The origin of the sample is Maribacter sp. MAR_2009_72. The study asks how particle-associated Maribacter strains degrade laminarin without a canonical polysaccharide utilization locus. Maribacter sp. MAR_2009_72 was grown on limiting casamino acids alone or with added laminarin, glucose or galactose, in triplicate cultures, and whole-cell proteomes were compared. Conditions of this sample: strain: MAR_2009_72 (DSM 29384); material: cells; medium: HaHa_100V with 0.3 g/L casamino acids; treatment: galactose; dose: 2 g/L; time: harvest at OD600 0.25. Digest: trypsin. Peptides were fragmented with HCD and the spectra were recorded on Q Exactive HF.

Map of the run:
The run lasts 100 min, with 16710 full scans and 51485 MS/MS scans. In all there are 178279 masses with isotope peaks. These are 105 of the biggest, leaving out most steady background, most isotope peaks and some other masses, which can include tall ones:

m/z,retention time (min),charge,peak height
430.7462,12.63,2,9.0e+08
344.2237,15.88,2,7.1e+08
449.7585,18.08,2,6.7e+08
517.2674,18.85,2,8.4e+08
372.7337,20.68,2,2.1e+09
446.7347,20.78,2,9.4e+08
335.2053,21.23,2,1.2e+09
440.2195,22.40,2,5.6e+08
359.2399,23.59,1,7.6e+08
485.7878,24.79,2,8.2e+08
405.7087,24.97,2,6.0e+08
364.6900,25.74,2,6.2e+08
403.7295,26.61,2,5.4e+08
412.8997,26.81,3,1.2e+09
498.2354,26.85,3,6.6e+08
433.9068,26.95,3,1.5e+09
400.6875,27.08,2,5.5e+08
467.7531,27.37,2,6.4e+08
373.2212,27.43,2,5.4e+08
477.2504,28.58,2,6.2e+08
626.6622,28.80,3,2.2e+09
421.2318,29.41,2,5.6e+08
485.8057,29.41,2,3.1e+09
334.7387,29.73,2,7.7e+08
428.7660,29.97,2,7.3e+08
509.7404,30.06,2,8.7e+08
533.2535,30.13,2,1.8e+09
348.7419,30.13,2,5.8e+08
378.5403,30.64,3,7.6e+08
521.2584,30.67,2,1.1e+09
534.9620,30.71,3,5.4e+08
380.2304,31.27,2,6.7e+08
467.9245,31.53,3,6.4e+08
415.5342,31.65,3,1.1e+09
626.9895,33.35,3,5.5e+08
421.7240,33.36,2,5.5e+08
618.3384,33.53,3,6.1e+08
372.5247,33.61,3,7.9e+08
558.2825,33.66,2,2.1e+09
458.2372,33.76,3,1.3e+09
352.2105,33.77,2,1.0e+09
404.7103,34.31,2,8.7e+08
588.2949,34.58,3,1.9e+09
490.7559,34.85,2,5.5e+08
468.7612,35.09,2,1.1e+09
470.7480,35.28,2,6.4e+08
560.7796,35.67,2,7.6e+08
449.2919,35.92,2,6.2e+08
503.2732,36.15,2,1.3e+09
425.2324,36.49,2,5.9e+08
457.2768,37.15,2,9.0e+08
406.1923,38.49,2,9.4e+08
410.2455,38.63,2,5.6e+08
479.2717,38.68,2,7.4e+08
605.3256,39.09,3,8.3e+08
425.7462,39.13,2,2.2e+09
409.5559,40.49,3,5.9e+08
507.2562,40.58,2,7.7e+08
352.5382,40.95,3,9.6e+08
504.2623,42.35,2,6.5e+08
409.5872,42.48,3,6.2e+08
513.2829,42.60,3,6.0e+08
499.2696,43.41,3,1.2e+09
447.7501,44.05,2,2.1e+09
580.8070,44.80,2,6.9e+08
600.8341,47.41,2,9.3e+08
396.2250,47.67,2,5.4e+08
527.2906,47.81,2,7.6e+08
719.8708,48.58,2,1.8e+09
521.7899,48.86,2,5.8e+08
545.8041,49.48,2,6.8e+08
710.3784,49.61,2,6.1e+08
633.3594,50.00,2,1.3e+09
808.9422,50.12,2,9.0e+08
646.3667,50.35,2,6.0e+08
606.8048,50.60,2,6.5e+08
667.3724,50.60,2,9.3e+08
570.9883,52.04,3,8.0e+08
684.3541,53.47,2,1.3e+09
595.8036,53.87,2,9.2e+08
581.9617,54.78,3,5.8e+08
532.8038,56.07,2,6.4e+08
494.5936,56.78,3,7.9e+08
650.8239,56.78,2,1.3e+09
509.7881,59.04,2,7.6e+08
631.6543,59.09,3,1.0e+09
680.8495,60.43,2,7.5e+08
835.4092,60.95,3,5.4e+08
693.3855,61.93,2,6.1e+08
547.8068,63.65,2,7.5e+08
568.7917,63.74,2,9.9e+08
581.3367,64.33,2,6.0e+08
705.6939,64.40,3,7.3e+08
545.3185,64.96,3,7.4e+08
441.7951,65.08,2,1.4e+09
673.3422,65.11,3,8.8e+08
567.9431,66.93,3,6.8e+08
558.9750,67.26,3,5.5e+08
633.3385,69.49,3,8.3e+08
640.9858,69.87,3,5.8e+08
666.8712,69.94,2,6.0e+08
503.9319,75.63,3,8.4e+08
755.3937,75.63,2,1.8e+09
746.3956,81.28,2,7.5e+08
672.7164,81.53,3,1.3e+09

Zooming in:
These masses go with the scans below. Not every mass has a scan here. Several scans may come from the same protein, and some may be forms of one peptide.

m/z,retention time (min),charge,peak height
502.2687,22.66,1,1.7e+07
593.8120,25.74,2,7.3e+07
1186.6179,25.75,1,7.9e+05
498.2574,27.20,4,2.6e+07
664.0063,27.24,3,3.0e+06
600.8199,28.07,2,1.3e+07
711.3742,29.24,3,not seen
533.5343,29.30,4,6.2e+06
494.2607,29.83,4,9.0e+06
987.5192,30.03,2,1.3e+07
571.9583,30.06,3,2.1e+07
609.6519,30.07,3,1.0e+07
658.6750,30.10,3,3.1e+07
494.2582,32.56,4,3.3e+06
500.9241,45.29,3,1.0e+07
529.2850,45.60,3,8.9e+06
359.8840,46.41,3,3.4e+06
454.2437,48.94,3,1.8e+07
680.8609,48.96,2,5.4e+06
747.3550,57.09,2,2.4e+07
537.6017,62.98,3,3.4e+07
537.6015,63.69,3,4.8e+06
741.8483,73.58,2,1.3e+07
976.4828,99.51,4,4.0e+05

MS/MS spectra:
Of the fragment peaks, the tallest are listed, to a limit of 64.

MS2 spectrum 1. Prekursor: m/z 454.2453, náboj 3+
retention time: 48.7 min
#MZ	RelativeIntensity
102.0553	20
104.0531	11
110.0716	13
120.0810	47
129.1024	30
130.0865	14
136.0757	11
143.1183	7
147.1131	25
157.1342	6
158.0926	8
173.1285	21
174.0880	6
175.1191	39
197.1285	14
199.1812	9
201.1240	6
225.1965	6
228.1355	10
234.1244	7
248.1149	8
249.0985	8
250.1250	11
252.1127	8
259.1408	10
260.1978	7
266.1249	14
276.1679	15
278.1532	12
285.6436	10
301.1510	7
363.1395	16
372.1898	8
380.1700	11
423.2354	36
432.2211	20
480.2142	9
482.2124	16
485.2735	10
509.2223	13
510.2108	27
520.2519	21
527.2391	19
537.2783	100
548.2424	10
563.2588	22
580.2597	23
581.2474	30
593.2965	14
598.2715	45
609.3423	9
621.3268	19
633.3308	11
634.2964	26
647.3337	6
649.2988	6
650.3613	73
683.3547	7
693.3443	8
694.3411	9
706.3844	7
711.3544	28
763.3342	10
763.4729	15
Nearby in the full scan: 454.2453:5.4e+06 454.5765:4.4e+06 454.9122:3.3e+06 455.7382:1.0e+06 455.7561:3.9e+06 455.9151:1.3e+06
What it could be:
* QHNFAILNFTR - fairly confident
Ion assignments: 175.12 -> y1 +R, 276.17 -> y2 +T, 423.24 -> y3 +F, 537.28 -> y4 +N, 650.36 -> y5 +L, 266.12 -> b2 +QH, 380.17 -> b3 +N, 527.24 -> b4 +F, 598.27 -> b5 +A, 711.35 -> b6 +I, 158.09 -> y1-NH3, 259.14 -> y2-NH3, 520.25 -> y4-NH3, 633.33 -> y5-NH3, 248.11 -> b2-H2O, 249.10 -> b2-NH3, 363.14 -> b3-NH3, 509.22 -> b4-H2O, 510.21 -> b4-NH3, 580.26 -> b5-H2O, 581.25 -> b5-NH3, 693.34 -> b6-H2O, 694.34 -> b6-NH3, 228.14 -> int. LN, 110.07 -> imm H, 120.08 -> imm F

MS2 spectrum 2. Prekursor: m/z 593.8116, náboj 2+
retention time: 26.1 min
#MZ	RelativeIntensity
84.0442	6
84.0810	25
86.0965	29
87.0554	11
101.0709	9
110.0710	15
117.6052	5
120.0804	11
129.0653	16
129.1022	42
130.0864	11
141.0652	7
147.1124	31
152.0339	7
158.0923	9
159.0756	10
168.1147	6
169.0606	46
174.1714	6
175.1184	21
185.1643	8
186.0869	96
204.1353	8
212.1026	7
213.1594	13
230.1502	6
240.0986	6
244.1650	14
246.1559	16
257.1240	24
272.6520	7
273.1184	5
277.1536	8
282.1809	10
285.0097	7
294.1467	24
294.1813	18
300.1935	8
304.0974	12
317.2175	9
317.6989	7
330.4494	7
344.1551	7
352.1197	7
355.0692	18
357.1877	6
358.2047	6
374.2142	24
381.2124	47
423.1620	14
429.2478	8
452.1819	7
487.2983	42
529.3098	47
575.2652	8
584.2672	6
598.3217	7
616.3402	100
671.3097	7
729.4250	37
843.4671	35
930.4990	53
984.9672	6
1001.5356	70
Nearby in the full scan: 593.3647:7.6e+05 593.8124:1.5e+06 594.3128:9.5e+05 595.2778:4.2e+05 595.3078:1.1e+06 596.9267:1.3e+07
What it could be:
* GQASNIEIQAR - confident
Ion assignments: 175.12 -> y1 +R, 246.16 -> y2 +A, 374.21 -> y3 +Q, 487.30 -> y4 +I, 616.34 -> y5 +E, 729.43 -> y6 +I, 843.47 -> y7 +N, 930.50 -> y8 +S, 1001.54 -> y9 +A, 186.09 -> b2 +GQ, 257.12 -> b3 +A, 344.16 -> b4 +S, 357.19 -> y3-NH3, 169.06 -> b2-NH3, 240.10 -> b3-NH3, 158.09 -> a2, 141.07 -> int. AS-H2O, 159.08 -> int. AS, 273.12 -> int. ASN, 84.04 -> imm E-H2O, 86.10 -> imm L/I, 87.06 -> imm N, 101.07 -> imm Q

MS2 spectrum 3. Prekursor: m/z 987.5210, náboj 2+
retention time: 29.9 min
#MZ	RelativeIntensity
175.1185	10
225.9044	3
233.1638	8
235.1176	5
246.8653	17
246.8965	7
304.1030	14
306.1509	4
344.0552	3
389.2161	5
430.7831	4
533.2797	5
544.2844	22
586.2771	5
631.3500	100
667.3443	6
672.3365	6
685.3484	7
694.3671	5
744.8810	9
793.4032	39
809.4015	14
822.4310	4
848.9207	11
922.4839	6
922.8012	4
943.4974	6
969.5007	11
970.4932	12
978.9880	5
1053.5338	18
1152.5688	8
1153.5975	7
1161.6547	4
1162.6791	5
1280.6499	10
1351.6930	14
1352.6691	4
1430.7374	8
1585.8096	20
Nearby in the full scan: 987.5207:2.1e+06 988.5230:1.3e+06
What it could be:
* FIQPHAQVMIHQPSGGAR - fairly confident
Ion assignments: 175.12 -> y1 +R, 544.28 -> y6, 672.34 -> y7 +Q, 809.40 -> y8 +H, 922.48 -> y9 +I, 1053.53 -> y10 +M, 1280.65 -> y12 +QV, 1351.69 -> y13 +A, 744.88 -> y14^2 +H, 1585.81 -> y15 +P, 793.40 -> y15^2, 389.22 -> b3 +FIQ, 694.37 -> b6 +PHA, 822.43 -> b7 +Q, 1430.74 -> b12, 667.34 -> y13-H2O^2, 848.92 -> y16-NH3^2, 233.16 -> a2, 978.99 -> precursor-NH3^2, 235.12 -> int. PH, 533.28 -> int. PHAQV

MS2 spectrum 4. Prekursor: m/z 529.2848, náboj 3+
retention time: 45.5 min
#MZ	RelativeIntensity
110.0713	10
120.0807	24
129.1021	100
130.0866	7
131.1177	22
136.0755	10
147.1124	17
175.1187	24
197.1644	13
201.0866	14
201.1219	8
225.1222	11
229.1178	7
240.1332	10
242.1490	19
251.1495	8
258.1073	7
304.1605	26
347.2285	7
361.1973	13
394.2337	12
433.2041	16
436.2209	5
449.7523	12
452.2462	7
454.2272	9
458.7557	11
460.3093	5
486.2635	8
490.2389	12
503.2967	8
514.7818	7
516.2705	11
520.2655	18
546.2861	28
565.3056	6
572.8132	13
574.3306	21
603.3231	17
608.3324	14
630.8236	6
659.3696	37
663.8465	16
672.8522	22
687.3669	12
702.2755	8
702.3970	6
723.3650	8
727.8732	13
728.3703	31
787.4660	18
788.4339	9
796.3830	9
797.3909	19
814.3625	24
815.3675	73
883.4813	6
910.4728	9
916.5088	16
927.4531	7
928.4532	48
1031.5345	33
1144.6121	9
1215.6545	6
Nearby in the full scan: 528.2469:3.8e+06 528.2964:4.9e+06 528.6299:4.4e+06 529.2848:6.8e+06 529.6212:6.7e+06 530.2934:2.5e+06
What it could be:
* IQEAIDEKLLEER - confident
Ion assignments: 175.12 -> y1 +R, 304.16 -> y2 +E, 433.20 -> y3 +E, 546.29 -> y4 +L, 659.37 -> y5 +L, 787.47 -> y6 +K, 394.23 -> y6^2, 916.51 -> y7 +E, 458.76 -> y7^2, 1031.53 -> y8 +D, 516.27 -> y8^2, 1144.61 -> y9 +I, 572.81 -> y9^2, 1215.65 -> y10 +A, 608.33 -> y10^2, 672.85 -> y11^2 +E, 242.15 -> b2 +IQ, 449.75 -> y7-H2O^2, 663.85 -> y11-H2O^2, 727.87 -> y12-H2O^2, 728.37 -> y12-NH3^2, 225.12 -> b2-NH3

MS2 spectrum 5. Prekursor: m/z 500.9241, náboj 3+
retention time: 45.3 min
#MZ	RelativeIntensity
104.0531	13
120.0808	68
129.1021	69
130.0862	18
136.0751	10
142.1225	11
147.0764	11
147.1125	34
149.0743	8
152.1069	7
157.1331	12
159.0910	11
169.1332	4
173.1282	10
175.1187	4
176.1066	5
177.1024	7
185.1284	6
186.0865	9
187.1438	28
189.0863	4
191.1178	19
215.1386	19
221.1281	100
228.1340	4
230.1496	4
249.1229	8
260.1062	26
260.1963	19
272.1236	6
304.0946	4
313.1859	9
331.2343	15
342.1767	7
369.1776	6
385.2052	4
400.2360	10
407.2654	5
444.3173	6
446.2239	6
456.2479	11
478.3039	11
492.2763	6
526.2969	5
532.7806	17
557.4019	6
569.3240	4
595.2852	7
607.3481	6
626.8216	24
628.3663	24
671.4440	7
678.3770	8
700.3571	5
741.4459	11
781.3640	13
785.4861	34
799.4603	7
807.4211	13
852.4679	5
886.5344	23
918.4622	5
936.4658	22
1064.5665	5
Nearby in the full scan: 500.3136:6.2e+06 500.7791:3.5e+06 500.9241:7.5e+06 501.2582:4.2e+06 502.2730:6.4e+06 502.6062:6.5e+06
What it could be:
* TFSTKEEAEAFLK - confident
Ion assignments: 147.11 -> y1 +K, 260.20 -> y2 +L, 407.27 -> y3 +F, 478.30 -> y4 +A, 607.35 -> y5 +E, 678.38 -> y6 +A, 807.42 -> y7 +E, 936.47 -> y8 +E, 1064.57 -> y9 +K, 532.78 -> y9^2, 626.82 -> y11^2 +ST, 700.36 -> y12^2 +F, 249.12 -> b2 +TF, 129.10 -> y1-H2O, 130.09 -> y1-NH3, 918.46 -> y8-H2O, 221.13 -> a2, 189.09 -> int. ST, 230.15 -> int. TK, 272.12 -> int. AEA, 446.22 -> int. STKE, 120.08 -> imm F

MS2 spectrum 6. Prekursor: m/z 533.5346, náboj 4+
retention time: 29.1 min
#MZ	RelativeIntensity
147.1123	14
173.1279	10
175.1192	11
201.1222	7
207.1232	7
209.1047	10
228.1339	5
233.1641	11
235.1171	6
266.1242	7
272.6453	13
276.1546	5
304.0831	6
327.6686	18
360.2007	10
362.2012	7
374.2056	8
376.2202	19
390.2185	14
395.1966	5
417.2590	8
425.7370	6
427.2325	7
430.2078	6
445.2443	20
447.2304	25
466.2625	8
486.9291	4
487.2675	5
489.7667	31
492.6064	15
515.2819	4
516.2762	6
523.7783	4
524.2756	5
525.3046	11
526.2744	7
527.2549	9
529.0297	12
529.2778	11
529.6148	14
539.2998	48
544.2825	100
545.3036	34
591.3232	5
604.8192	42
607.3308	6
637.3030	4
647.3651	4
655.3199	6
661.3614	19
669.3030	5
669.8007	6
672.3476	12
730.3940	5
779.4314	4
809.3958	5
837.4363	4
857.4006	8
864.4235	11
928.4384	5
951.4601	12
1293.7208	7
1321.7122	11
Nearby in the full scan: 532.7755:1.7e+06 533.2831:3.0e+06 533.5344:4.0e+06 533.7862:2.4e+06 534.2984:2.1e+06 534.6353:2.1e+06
What it could be:
* RFIQPHAQVMIHQPSGGAR at M+1 - confident
Ion assignments: 175.12 -> y1 +R, 360.20 -> y4 +GGA, 447.23 -> y5 +S, 544.28 -> y6 +P, 272.65 -> y6^2, 672.35 -> y7 +Q, 809.40 -> y8 +H, 529.28 -> y15^3, 417.26 -> b3 +RFI, 779.43 -> b6 +QPH, 390.22 -> b6^2, 425.74 -> b7^2 +A, 489.77 -> b8^2 +Q, 539.30 -> b9^2 +V, 604.82 -> b10^2 +M, 1321.71 -> b11 +I, 661.36 -> b11^2, 486.93 -> b12^3 +H, 529.61 -> b13^3 +Q, 430.21 -> y5-NH3, 526.27 -> y6-H2O, 527.25 -> y6-NH3, 655.32 -> y7-NH3, 327.67 -> y7-H2O^2, 1293.72 -> a11, 529.03 -> precursor-NH3^4, 207.12 -> int. PH-CO, 209.10 -> int. HA, 228.13 -> int. QV, 235.12 -> int. PH, 266.12 -> int. HQ, 487.27 -> b12^3 iso1

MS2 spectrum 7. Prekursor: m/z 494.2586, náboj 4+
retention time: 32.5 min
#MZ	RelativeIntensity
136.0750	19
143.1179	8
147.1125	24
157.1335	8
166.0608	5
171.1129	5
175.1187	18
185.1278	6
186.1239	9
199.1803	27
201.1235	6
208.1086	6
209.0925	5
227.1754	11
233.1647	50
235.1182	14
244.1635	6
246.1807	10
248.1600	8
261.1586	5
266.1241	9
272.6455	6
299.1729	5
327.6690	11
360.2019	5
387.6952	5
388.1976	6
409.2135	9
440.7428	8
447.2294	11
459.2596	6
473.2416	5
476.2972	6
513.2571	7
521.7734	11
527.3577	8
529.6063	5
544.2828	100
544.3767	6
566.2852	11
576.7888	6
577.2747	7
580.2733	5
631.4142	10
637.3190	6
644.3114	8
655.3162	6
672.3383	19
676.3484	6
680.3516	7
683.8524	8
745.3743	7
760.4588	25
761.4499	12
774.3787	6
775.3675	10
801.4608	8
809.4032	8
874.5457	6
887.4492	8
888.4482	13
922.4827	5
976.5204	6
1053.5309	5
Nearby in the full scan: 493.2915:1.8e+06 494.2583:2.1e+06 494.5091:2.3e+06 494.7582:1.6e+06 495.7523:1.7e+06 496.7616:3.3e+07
Same neutral mass as scan 3, at another charge, but 3 min later. Recurring here: scan 3's y1, y6, y7, y8, y9 and y10.
What it could be:
* FIQPHAQVMIHQPSGGAR - confident
Ion assignments: 175.12 -> y1 +R, 360.20 -> y4 +GGA, 447.23 -> y5 +S, 544.28 -> y6 +P, 272.65 -> y6^2, 672.34 -> y7 +Q, 809.40 -> y8 +H, 922.48 -> y9 +I, 1053.53 -> y10 +M, 676.35 -> y13^2 +AQV, 261.16 -> b2 +FI, 655.32 -> y7-NH3, 327.67 -> y7-H2O^2, 233.16 -> a2, 299.17 -> int. AQV

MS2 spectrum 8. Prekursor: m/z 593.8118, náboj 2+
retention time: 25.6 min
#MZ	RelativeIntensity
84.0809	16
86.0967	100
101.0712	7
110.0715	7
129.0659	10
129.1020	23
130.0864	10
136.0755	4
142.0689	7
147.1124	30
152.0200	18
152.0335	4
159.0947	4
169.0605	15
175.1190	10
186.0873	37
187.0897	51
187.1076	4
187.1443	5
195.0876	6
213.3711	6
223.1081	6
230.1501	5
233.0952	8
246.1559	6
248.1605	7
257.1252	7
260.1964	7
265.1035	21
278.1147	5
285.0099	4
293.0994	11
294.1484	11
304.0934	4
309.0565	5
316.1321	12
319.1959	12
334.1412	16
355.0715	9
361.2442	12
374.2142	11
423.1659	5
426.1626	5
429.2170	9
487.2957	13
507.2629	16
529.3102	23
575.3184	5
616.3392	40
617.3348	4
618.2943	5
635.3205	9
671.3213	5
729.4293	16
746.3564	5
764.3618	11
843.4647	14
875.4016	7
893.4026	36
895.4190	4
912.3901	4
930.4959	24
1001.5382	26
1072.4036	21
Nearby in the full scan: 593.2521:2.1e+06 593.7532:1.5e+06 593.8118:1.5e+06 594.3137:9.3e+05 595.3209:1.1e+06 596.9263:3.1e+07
Same precursor as scan 2. Shared peaks include that scan's y2, y3, y4, y5, y6, y7, y8 and y9.
What it could be:
* GQASNIEIQAR - confident
Ion assignments: 175.12 -> y1 +R, 246.16 -> y2 +A, 374.21 -> y3 +Q, 487.30 -> y4 +I, 616.34 -> y5 +E, 729.43 -> y6 +I, 843.46 -> y7 +N, 930.50 -> y8 +S, 1001.54 -> y9 +A, 186.09 -> b2 +GQ, 257.13 -> b3 +A, 169.06 -> b2-NH3, 86.10 -> imm L/I, 101.07 -> imm Q

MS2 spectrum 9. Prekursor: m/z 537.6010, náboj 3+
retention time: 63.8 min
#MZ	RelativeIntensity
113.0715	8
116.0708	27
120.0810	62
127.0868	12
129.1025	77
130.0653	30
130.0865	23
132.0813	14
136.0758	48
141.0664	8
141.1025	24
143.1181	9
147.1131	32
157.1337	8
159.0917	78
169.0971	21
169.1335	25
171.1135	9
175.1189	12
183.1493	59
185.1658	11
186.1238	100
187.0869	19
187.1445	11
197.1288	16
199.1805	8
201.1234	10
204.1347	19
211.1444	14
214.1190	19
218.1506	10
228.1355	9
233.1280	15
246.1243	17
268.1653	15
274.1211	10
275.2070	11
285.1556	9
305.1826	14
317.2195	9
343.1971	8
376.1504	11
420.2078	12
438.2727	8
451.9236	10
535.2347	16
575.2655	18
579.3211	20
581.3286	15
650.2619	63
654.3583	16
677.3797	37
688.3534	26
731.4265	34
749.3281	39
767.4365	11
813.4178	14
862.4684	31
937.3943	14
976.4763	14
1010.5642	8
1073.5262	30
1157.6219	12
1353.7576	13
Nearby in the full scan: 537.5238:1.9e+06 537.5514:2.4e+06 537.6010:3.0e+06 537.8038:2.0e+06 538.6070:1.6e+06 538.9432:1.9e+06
What it could be:
* KVFLWGMVDDDSAK - confident
Ion assignments: 147.11 -> y1 +K, 218.15 -> y2 +A, 305.18 -> y3 +S, 420.21 -> y4 +D, 535.23 -> y5 +D, 650.26 -> y6 +D, 749.33 -> y7 +V, 937.39 -> y9 +GM, 731.43 -> b6, 862.47 -> b7 +M, 129.10 -> y1-H2O, 130.09 -> y1-NH3, 201.12 -> y2-NH3, 211.14 -> b2-NH3, 120.08 -> imm F, 159.09 -> imm W

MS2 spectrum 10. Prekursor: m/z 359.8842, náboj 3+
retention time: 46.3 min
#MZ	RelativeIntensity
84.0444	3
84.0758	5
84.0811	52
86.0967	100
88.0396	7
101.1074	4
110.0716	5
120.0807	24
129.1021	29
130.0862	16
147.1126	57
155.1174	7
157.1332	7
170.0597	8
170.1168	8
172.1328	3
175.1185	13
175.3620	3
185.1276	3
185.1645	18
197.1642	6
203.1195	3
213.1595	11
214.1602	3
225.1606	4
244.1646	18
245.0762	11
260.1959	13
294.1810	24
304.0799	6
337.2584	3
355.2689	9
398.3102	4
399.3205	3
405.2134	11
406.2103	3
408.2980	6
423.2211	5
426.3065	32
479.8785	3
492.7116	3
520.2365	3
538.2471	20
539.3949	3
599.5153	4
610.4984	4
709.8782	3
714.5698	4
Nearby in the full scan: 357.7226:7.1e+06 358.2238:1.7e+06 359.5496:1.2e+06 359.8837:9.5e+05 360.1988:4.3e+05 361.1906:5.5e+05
What it could be:
* KLIALDEFK at M+1 - confident
Ion assignments: 147.11 -> y1 +K, 294.18 -> y2 +F, 423.22 -> y3 +E, 538.25 -> y4 +D, 355.27 -> b3 +KLI, 426.31 -> b4 +A, 539.39 -> b5 +L, 129.10 -> y1-H2O, 130.09 -> y1-NH3, 405.21 -> y3-H2O, 520.24 -> y4-H2O, 225.16 -> b2-NH3, 337.26 -> b3-H2O, 408.30 -> b4-H2O, 101.11 -> a1, 398.31 -> a4, 157.13 -> int. IA-CO, 185.13 -> int. IA, 245.08 -> int. DE, 84.04 -> imm E-H2O, 84.08 -> imm K-NH3, 86.10 -> imm L/I, 88.04 -> imm D, 120.08 -> imm F

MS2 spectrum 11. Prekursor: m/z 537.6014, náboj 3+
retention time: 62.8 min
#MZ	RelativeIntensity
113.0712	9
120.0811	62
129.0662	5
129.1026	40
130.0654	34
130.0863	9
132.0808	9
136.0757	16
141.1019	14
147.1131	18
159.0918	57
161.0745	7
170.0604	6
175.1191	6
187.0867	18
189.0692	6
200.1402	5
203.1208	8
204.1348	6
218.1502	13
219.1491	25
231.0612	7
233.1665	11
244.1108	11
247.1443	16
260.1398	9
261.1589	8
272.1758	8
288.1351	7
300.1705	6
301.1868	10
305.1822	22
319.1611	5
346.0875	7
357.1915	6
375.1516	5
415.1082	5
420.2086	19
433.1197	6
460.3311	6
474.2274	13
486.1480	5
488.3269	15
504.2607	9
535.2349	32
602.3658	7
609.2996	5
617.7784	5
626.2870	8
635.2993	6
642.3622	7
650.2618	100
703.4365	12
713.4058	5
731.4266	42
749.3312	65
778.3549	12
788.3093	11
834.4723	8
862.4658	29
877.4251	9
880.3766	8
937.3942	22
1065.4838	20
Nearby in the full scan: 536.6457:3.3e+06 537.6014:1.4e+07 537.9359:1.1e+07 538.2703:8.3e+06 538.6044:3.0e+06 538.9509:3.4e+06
Same precursor as scan 9. Shared peaks include scan 9's y1, y2, y3, y4, y5, y6, y7 and y9.
What it could be:
* KVFLWGMVDDDSAK - confident
Ion assignments: 147.11 -> y1 +K, 218.15 -> y2 +A, 305.18 -> y3 +S, 420.21 -> y4 +D, 535.23 -> y5 +D, 650.26 -> y6 +D, 749.33 -> y7 +V, 880.38 -> y8 +M, 937.39 -> y9 +G, 488.33 -> b4, 731.43 -> b6 +WG, 862.47 -> b7 +M, 129.10 -> y1-H2O, 130.09 -> y1-NH3, 200.14 -> y2-H2O, 460.33 -> a4, 834.47 -> a7, 161.07 -> int. GM-CO, 189.07 -> int. GM, 219.15 -> int. VF-CO, 231.06 -> int. DD, 233.17 -> int. FL-CO, 247.14 -> int. VF, 261.16 -> int. FL, 272.18 -> int. LW-CO, 300.17 -> int. LW, 346.09 -> int. DDD, 357.19 -> int. LWG, 375.15 -> int. WGM, 433.12 -> int. DDDS, 504.26 -> int. FLWG, 120.08 -> imm F, 159.09 -> imm W

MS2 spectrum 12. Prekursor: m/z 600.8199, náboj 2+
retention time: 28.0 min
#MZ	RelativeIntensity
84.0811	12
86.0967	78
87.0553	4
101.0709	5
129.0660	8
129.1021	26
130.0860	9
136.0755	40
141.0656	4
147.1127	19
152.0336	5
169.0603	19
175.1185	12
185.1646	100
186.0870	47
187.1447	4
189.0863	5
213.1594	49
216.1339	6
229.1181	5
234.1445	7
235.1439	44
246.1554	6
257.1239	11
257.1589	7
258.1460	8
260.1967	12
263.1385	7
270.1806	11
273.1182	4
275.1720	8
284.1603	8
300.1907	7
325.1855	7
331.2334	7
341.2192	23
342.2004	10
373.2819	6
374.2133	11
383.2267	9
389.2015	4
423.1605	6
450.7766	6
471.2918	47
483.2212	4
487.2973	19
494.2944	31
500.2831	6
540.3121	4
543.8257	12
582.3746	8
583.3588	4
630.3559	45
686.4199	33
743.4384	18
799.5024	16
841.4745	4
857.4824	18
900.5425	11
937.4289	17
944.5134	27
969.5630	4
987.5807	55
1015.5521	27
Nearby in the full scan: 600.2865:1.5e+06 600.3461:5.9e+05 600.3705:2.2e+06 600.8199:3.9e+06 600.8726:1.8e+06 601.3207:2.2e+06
Against scan 8, this peptide measures about 14.02 Da heavier. Recurring here: that scan's b2, b3, y1, y2, y3 and y4. Moved by the same mass: that scan's y5 to 630.36, y6 to 743.44, y7 to 857.48, y8 to 944.51, y9 to 1015.55.
What it could be:
* GQASNIE(+14.02)IQAR - fairly confident
Ion assignments: 175.12 -> y1 +R, 246.16 -> y2 +A, 374.21 -> y3 +Q, 487.30 -> y4 +I, 630.36 -> y5 +E(+14.02), 743.44 -> y6 +I, 857.48 -> y7 +N, 944.51 -> y8 +S, 1015.55 -> y9 +A, 186.09 -> b2 +GQ, 257.12 -> b3 +A, 169.06 -> b2-NH3, 273.12 -> int. ASN, 86.10 -> imm L/I, 87.06 -> imm N, 101.07 -> imm Q

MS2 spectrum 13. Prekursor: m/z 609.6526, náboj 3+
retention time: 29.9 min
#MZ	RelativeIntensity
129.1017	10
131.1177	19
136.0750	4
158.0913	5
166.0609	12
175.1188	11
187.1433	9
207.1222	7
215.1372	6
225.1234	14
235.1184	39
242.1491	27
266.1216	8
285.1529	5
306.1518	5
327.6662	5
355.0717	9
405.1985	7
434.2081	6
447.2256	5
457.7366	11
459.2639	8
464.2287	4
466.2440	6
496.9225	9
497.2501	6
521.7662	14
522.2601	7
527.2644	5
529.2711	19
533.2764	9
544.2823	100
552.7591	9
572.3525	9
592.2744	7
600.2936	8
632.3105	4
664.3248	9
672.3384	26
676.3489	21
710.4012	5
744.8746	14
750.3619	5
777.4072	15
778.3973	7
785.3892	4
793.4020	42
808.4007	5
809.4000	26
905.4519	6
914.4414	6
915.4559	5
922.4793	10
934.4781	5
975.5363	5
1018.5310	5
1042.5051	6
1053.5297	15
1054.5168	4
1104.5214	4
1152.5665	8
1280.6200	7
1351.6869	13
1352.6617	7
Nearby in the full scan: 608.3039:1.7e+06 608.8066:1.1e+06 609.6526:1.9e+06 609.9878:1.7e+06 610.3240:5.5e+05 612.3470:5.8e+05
Relative to scan 7, the neutral mass is about 147.07 Da lighter. Recurring here: that scan's y1, y5, y6, y7, y8, y9, y10 and y13^2.
What it could be:
* IQPHAQVMIHQPSGGAR - confident
Ion assignments: 175.12 -> y1 +R, 447.23 -> y5, 544.28 -> y6 +P, 672.34 -> y7 +Q, 809.40 -> y8 +H, 405.20 -> y8^2, 922.48 -> y9 +I, 1053.53 -> y10 +M, 527.26 -> y10^2, 1351.69 -> y13 +AQV, 676.35 -> y13^2, 744.87 -> y14^2 +H, 496.92 -> y14^3, 793.40 -> y15^2 +P, 529.27 -> y15^3, 242.15 -> b2 +IQ, 905.45 -> b8, 1018.53 -> b9 +I, 158.09 -> y1-NH3, 327.67 -> y7-H2O^2, 632.31 -> y12-NH3^2, 225.12 -> b2-NH3, 207.12 -> int. PH-CO, 235.12 -> int. PH, 266.12 -> int. HQ, 664.32 -> int. PHAQVM

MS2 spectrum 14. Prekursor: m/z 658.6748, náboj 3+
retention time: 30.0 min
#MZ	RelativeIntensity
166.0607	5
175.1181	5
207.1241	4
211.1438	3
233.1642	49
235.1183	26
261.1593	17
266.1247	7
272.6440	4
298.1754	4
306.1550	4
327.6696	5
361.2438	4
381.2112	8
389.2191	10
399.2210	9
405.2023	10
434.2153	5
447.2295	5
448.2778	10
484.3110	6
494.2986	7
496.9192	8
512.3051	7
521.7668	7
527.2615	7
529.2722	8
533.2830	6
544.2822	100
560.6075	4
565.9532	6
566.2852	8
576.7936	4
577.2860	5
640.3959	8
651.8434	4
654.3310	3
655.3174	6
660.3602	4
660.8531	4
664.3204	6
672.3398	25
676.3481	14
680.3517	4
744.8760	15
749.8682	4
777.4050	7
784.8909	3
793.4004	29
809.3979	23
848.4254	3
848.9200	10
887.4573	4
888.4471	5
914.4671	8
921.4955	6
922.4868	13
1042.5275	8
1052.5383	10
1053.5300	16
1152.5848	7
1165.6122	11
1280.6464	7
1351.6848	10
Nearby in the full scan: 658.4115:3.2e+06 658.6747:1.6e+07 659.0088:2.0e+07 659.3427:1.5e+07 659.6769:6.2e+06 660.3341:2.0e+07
The same neutral mass as scan 7, in a different charge state, but 2 min earlier. Shared peaks include scan 7's y5, y6, y6^2, y7, y8, y9, y10 and y13^2.
What it could be:
* FIQPHAQVMIHQPSGGAR - confident
Ion assignments: 175.12 -> y1 +R, 447.23 -> y5, 544.28 -> y6 +P, 272.64 -> y6^2, 672.34 -> y7 +Q, 809.40 -> y8 +H, 405.20 -> y8^2, 922.49 -> y9 +I, 1053.53 -> y10 +M, 527.26 -> y10^2, 1152.58 -> y11 +V, 576.79 -> y11^2, 1280.65 -> y12 +Q, 1351.68 -> y13 +A, 676.35 -> y13^2, 744.88 -> y14^2 +H, 793.40 -> y15^2 +P, 529.27 -> y15^3, 261.16 -> b2 +FI, 389.22 -> b3 +Q, 921.50 -> b8, 1052.54 -> b9 +M, 1165.61 -> b10 +I, 651.84 -> b11^2 +H, 654.33 -> y7-H2O, 655.32 -> y7-NH3, 327.67 -> y7-H2O^2, 784.89 -> y15-NH3^2, 848.43 -> y16-H2O^2, 848.92 -> y16-NH3^2, 233.16 -> a2, 207.12 -> int. PH-CO, 235.12 -> int. PH, 266.12 -> int. HQ, 306.16 -> int. PHA, 434.22 -> int. QPHA, 533.28 -> int. PHAQV, 664.32 -> int. PHAQVM

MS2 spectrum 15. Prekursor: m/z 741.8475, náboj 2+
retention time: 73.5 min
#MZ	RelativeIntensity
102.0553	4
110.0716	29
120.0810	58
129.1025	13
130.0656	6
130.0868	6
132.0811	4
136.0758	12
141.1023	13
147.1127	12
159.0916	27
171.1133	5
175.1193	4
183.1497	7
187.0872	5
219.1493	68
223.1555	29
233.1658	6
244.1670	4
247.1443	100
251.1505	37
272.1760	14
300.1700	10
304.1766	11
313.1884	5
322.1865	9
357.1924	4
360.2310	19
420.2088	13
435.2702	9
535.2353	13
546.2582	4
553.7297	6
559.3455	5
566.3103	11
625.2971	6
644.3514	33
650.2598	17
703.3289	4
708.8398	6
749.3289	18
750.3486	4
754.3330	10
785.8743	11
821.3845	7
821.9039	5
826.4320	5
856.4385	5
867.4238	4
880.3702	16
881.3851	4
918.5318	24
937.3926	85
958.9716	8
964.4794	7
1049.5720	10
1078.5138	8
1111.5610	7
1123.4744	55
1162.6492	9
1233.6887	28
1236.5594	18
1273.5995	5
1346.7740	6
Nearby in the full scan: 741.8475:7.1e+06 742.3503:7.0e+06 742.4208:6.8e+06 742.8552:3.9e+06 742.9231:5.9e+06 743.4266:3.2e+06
Relative to scan 9, this peptide measures about 128.10 Da lighter. Shared peaks include scan 9's y1, y4, y5, y6, y7 and y9.
What it could be:
* VFLWGMVDDDSAK - confident
Ion assignments: 147.11 -> y1 +K, 420.21 -> y4 +DSA, 535.24 -> y5 +D, 650.26 -> y6 +D, 749.33 -> y7 +V, 880.37 -> y8 +M, 937.39 -> y9 +G, 1123.47 -> y10 +W, 1236.56 -> y11 +L, 247.14 -> b2 +VF, 360.23 -> b3 +L, 129.10 -> y1-H2O, 130.09 -> y1-NH3, 553.73 -> y10-NH3^2, 219.15 -> a2, 272.18 -> int. LW-CO, 300.17 -> int. LW, 357.19 -> int. LWG, 120.08 -> imm F, 159.09 -> imm W
Apparently also in the isolation window: HLALMPYVADLLK, charge 2, m/z 742.42; its peaks: 251.15 -> b2, 322.19 -> b3, 435.27 -> b4, 559.35 -> y5, 566.31 -> b5, 826.43 -> b7, 918.53 -> y8, 1049.57 -> y9, 1111.56 -> b10, 1162.65 -> y10, 1233.69 -> y11, 1346.77 -> y12

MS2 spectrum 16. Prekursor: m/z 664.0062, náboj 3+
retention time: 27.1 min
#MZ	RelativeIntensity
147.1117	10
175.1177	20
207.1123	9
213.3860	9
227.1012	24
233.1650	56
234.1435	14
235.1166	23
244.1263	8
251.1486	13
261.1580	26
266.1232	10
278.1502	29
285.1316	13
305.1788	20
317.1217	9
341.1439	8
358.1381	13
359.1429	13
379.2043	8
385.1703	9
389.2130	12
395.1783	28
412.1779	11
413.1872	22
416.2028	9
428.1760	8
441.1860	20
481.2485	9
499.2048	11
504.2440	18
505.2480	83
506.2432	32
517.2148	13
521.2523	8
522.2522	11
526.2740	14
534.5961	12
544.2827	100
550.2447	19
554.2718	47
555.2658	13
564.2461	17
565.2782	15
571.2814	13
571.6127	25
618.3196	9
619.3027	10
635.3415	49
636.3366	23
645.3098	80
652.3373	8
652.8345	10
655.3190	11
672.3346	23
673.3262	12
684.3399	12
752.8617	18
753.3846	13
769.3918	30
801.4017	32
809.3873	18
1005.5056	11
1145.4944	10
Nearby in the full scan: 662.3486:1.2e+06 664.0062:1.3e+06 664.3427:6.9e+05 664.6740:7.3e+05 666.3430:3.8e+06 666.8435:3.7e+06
Compared with scan 3, the neutral mass is about 15.97 Da heavier. Shared peaks include that scan's b3, y1, y6, y7 and y8. Shifted by that mass, divided by the ion's charge: scan 3's y14^2 to 752.86, y15^2 to 801.40.
What it could be:
* FIQPHAQVM(+15.99)IHQPSGGAR - fairly confident
Ion assignments: 175.12 -> y1 +R, 544.28 -> y6, 672.33 -> y7 +Q, 809.39 -> y8 +H, 684.34 -> y13^2, 752.86 -> y14^2 +H, 801.40 -> y15^2 +P, 534.60 -> y15^3, 261.16 -> b2 +FI, 389.21 -> b3 +Q, 526.27 -> y6-H2O, 655.32 -> y7-NH3, 652.34 -> y13-CH4SO^2, 769.39 -> y15-CH4SO^2, 233.17 -> a2, 379.20 -> int. IHQ, 652.83 -> y13-CH4SO^2 iso1

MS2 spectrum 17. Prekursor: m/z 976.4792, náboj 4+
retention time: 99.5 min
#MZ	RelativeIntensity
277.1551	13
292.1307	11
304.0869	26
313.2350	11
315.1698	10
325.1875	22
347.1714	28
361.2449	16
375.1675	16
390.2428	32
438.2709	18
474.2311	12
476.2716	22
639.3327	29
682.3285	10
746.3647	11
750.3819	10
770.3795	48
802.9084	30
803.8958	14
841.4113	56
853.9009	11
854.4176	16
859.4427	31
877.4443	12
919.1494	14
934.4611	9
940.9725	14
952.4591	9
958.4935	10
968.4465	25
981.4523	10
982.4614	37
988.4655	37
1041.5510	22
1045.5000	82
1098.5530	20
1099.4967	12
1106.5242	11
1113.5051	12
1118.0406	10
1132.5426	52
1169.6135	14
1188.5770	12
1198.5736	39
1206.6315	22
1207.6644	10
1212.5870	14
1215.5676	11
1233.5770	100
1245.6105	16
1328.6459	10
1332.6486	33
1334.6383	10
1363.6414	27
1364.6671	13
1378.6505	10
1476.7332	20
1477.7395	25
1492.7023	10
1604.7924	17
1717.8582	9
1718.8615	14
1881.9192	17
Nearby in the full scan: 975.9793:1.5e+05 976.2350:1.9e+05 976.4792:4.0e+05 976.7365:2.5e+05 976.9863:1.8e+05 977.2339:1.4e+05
What it could be:
* LLYLDMQNN(+0.98)KEIQLYINSPGGYVTSGFAMYDTIK at M+2 - tentative
* LLYLDMQN(+0.98)NKEIQLYINSPGGYVTSGFAMYDTIK at M+2 - doubtful
Ion assignments, taking the likeliest candidate: 361.24 -> y3 +TIK, 476.27 -> y4 +D, 639.33 -> y5 +Y, 770.38 -> y6 +M, 841.41 -> y7 +A, 988.47 -> y8 +F, 1045.50 -> y9 +G, 1132.54 -> y10 +S, 1233.58 -> y11 +T, 1332.65 -> y12 +V, 853.90 -> y16^2, 390.24 -> b3 +LLY, 877.44 -> b7, 1106.52 -> b9 +NN(+0.98), 1363.64 -> b11 +KE, 682.33 -> b11^2, 1476.73 -> b12 +I, 1604.79 -> b13 +Q, 802.91 -> b13^2, 1717.86 -> b14 +L, 859.44 -> b14^2, 940.97 -> b15^2 +Y, 1215.57 -> y11-H2O, 277.16 -> int. LY, 292.13 -> int. SGF, 375.17 -> int. PGGY, 474.23 -> int. PGGYV, 1477.74 -> b12 iso1, 1718.86 -> b14 iso1

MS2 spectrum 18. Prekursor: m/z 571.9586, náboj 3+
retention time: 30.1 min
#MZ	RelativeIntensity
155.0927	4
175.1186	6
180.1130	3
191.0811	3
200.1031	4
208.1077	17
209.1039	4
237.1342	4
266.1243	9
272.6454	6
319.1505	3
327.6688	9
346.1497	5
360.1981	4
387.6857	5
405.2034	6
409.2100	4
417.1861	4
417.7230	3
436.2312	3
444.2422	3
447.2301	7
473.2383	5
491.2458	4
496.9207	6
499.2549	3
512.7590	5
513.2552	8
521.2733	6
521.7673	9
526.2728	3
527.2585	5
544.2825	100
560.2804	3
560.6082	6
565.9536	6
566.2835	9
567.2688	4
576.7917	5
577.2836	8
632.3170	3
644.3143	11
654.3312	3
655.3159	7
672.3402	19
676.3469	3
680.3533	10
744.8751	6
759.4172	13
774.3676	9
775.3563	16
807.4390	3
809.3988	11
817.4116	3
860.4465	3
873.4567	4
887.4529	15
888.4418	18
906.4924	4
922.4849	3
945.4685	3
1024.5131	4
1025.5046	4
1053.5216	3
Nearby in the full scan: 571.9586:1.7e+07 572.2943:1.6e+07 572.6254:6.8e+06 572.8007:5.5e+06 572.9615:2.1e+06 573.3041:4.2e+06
Against scan 13, the neutral mass is about 113.08 Da lighter. The two peak together, so the shorter may have broken off the longer in the ion source. Recurring here: that scan's y7, y8, y8^2, y9, y10, y13^2, y14^2 and y14^3.
What it could be:
* QPHAQVMIHQPSGGAR - confident
Ion assignments: 175.12 -> y1 +R, 360.20 -> y4 +GGA, 447.23 -> y5 +S, 544.28 -> y6 +P, 272.65 -> y6^2, 672.34 -> y7 +Q, 809.40 -> y8 +H, 405.20 -> y8^2, 922.48 -> y9 +I, 1053.52 -> y10 +M, 676.35 -> y13^2 +AQV, 744.88 -> y14^2 +H, 496.92 -> y14^3, 521.77 -> b9^2, 526.27 -> y6-H2O, 654.33 -> y7-H2O, 655.32 -> y7-NH3, 327.67 -> y7-H2O^2, 632.32 -> y12-NH3^2, 208.11 -> b2-H2O, 346.15 -> b3-NH3, 417.19 -> b4-NH3, 644.31 -> b6-NH3, 774.37 -> b7-H2O, 775.36 -> b7-NH3, 387.69 -> b7-H2O^2, 887.45 -> b8-H2O, 888.44 -> b8-NH3, 1024.51 -> b9-H2O, 1025.50 -> b9-NH3, 512.76 -> b9-H2O^2, 513.26 -> b9-NH3^2, 577.28 -> b10-NH3^2, 565.95 -> precursor-H2O^3, 566.28 -> precursor-NH3^3, 200.10 -> int. AQ, 209.10 -> int. HA, 266.12 -> int. HQ, 436.23 -> int. HAQV

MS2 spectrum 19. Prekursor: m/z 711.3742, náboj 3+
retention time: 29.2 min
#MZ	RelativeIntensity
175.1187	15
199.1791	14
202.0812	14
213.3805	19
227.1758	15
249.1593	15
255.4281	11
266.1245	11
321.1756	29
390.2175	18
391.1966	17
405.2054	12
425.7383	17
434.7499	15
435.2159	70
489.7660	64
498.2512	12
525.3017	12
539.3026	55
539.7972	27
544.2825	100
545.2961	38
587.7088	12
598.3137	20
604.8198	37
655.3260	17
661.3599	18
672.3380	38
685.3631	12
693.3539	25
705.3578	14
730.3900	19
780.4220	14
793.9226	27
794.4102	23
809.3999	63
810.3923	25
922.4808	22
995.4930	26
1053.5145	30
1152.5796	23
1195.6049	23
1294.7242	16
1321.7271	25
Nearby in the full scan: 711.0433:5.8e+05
What it could be:
* RFIQPHAQVMIHQPSGGAR at M+2 - confident
Ion assignments: 175.12 -> y1 +R, 544.28 -> y6, 672.34 -> y7 +Q, 809.40 -> y8 +H, 405.21 -> y8^2, 922.48 -> y9 +I, 1053.51 -> y10 +M, 1152.58 -> y11 +V, 390.22 -> b6^2, 425.74 -> b7^2 +A, 489.77 -> b8^2 +Q, 539.30 -> b9^2 +V, 604.82 -> b10^2 +M, 1321.73 -> b11 +I, 661.36 -> b11^2, 793.92 -> b13^2 +HQ, 655.33 -> y7-NH3, 202.08 -> int. SGG, 266.12 -> int. HQ

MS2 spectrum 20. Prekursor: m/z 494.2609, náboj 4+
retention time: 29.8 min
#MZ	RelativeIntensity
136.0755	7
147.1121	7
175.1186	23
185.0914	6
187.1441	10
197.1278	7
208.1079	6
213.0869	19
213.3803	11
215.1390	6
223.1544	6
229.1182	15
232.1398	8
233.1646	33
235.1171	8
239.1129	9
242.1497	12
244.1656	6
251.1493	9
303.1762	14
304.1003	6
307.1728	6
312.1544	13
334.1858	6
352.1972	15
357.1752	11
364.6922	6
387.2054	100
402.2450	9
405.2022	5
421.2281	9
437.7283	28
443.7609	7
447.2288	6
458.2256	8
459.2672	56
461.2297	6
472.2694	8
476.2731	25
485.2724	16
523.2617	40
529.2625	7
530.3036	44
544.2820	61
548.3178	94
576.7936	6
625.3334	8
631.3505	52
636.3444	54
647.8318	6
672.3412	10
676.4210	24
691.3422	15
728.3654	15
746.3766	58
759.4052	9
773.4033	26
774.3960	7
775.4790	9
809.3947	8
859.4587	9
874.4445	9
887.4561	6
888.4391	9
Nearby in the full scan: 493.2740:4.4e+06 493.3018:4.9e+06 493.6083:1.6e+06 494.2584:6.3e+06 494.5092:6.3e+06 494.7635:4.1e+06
Same precursor as scan 7, but 3 min earlier. The peaks in common include scan 7's y1, y5, y6, y7 and y8.
What it could be:
* FIQPHAQVMIHQPSGGAR - fairly confident
Ion assignments: 175.12 -> y1 +R, 303.18 -> y3 +GA, 447.23 -> y5 +SG, 544.28 -> y6 +P, 672.34 -> y7 +Q, 809.39 -> y8 +H, 405.20 -> y8^2, 576.79 -> y11^2 +VMI, 529.26 -> y15^3, 233.16 -> a2

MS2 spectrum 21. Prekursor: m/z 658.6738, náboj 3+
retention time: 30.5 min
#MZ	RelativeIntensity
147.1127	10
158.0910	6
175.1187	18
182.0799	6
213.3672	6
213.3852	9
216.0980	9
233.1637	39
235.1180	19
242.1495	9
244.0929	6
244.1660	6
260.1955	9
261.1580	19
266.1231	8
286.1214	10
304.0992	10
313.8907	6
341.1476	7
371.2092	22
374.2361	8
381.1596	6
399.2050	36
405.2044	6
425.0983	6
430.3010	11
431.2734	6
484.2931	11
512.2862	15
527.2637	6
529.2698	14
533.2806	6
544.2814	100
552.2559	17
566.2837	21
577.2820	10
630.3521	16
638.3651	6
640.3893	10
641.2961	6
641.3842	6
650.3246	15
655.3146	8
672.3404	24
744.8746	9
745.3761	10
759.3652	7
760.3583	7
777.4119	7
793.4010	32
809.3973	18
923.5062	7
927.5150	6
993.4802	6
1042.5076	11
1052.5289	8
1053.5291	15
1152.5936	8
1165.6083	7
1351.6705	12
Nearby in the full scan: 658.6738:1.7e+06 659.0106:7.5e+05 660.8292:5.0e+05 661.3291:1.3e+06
The same precursor as scan 14. Shared peaks include scan 14's y8^2, y10, y10^2, y11, y13, y14^2, y15^2 and y15^3.
What it could be:
* FIQPHAQVMIHQPSGGAR - confident
Ion assignments: 175.12 -> y1 +R, 544.28 -> y6, 672.34 -> y7 +Q, 809.40 -> y8 +H, 405.20 -> y8^2, 1053.53 -> y10 +MI, 527.26 -> y10^2, 1152.59 -> y11 +V, 1351.67 -> y13 +AQ, 744.87 -> y14^2 +H, 793.40 -> y15^2 +P, 529.27 -> y15^3, 261.16 -> b2 +FI, 1052.53 -> b9, 1165.61 -> b10 +I, 158.09 -> y1-NH3, 655.31 -> y7-NH3, 371.21 -> b3-H2O, 233.16 -> a2, 235.12 -> int. PH, 242.15 -> int. IQ, 266.12 -> int. HQ, 533.28 -> int. PHAQV, 745.38 -> y14^2 iso1

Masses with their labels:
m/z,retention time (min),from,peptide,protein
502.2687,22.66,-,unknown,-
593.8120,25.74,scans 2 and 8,GQASNIEIQAR,clpP
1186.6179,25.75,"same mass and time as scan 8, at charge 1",GQASNIEIQAR,clpP
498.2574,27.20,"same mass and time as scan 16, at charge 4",FIQPHAQVM(+15.99)IHQPSGGAR,clpP
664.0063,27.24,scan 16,FIQPHAQVM(+15.99)IHQPSGGAR,clpP
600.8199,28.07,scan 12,GQASNIE(+14.02)IQAR,clpP
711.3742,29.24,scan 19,RFIQPHAQVMIHQPSGGAR at M+2,clpP
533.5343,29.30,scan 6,RFIQPHAQVMIHQPSGGAR at M+1,clpP
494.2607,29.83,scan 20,FIQPHAQVMIHQPSGGAR,clpP
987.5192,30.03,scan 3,FIQPHAQVMIHQPSGGAR,clpP
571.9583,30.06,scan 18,QPHAQVMIHQPSGGAR,clpP
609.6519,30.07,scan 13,IQPHAQVMIHQPSGGAR,clpP
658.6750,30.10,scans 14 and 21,FIQPHAQVMIHQPSGGAR,clpP
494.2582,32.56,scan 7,FIQPHAQVMIHQPSGGAR,clpP
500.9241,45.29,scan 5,TFSTKEEAEAFLK,-
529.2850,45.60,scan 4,IQEAIDEKLLEER,clpP
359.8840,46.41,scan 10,KLIALDEFK at M+1,-
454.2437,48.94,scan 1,QHNFAILNFTR,-
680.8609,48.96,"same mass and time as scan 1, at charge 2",QHNFAILNFTR,-
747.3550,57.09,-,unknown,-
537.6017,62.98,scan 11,KVFLWGMVDDDSAK,clpP
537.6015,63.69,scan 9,KVFLWGMVDDDSAK,clpP
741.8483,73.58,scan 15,VFLWGMVDDDSAK,clpP
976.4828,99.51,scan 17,LLYLDMQNN(+0.98)KEIQLYINSPGGYVTSGFAMYDTIK at M+2 (uncertain),clpP

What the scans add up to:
- Scans 2, 3, 4, 6, 7, 8, 9, 11, 12, 13, 14, 15, 16, 17, 18, 19, 20 and 21: 9 peptides of ATP-dependent Clp protease proteolytic subunit (clpP, A0ABY0U1T3, Maribacter dokdonensis). These scans cover residues 8-34, 40-73 and 103-132 of its 182 residues.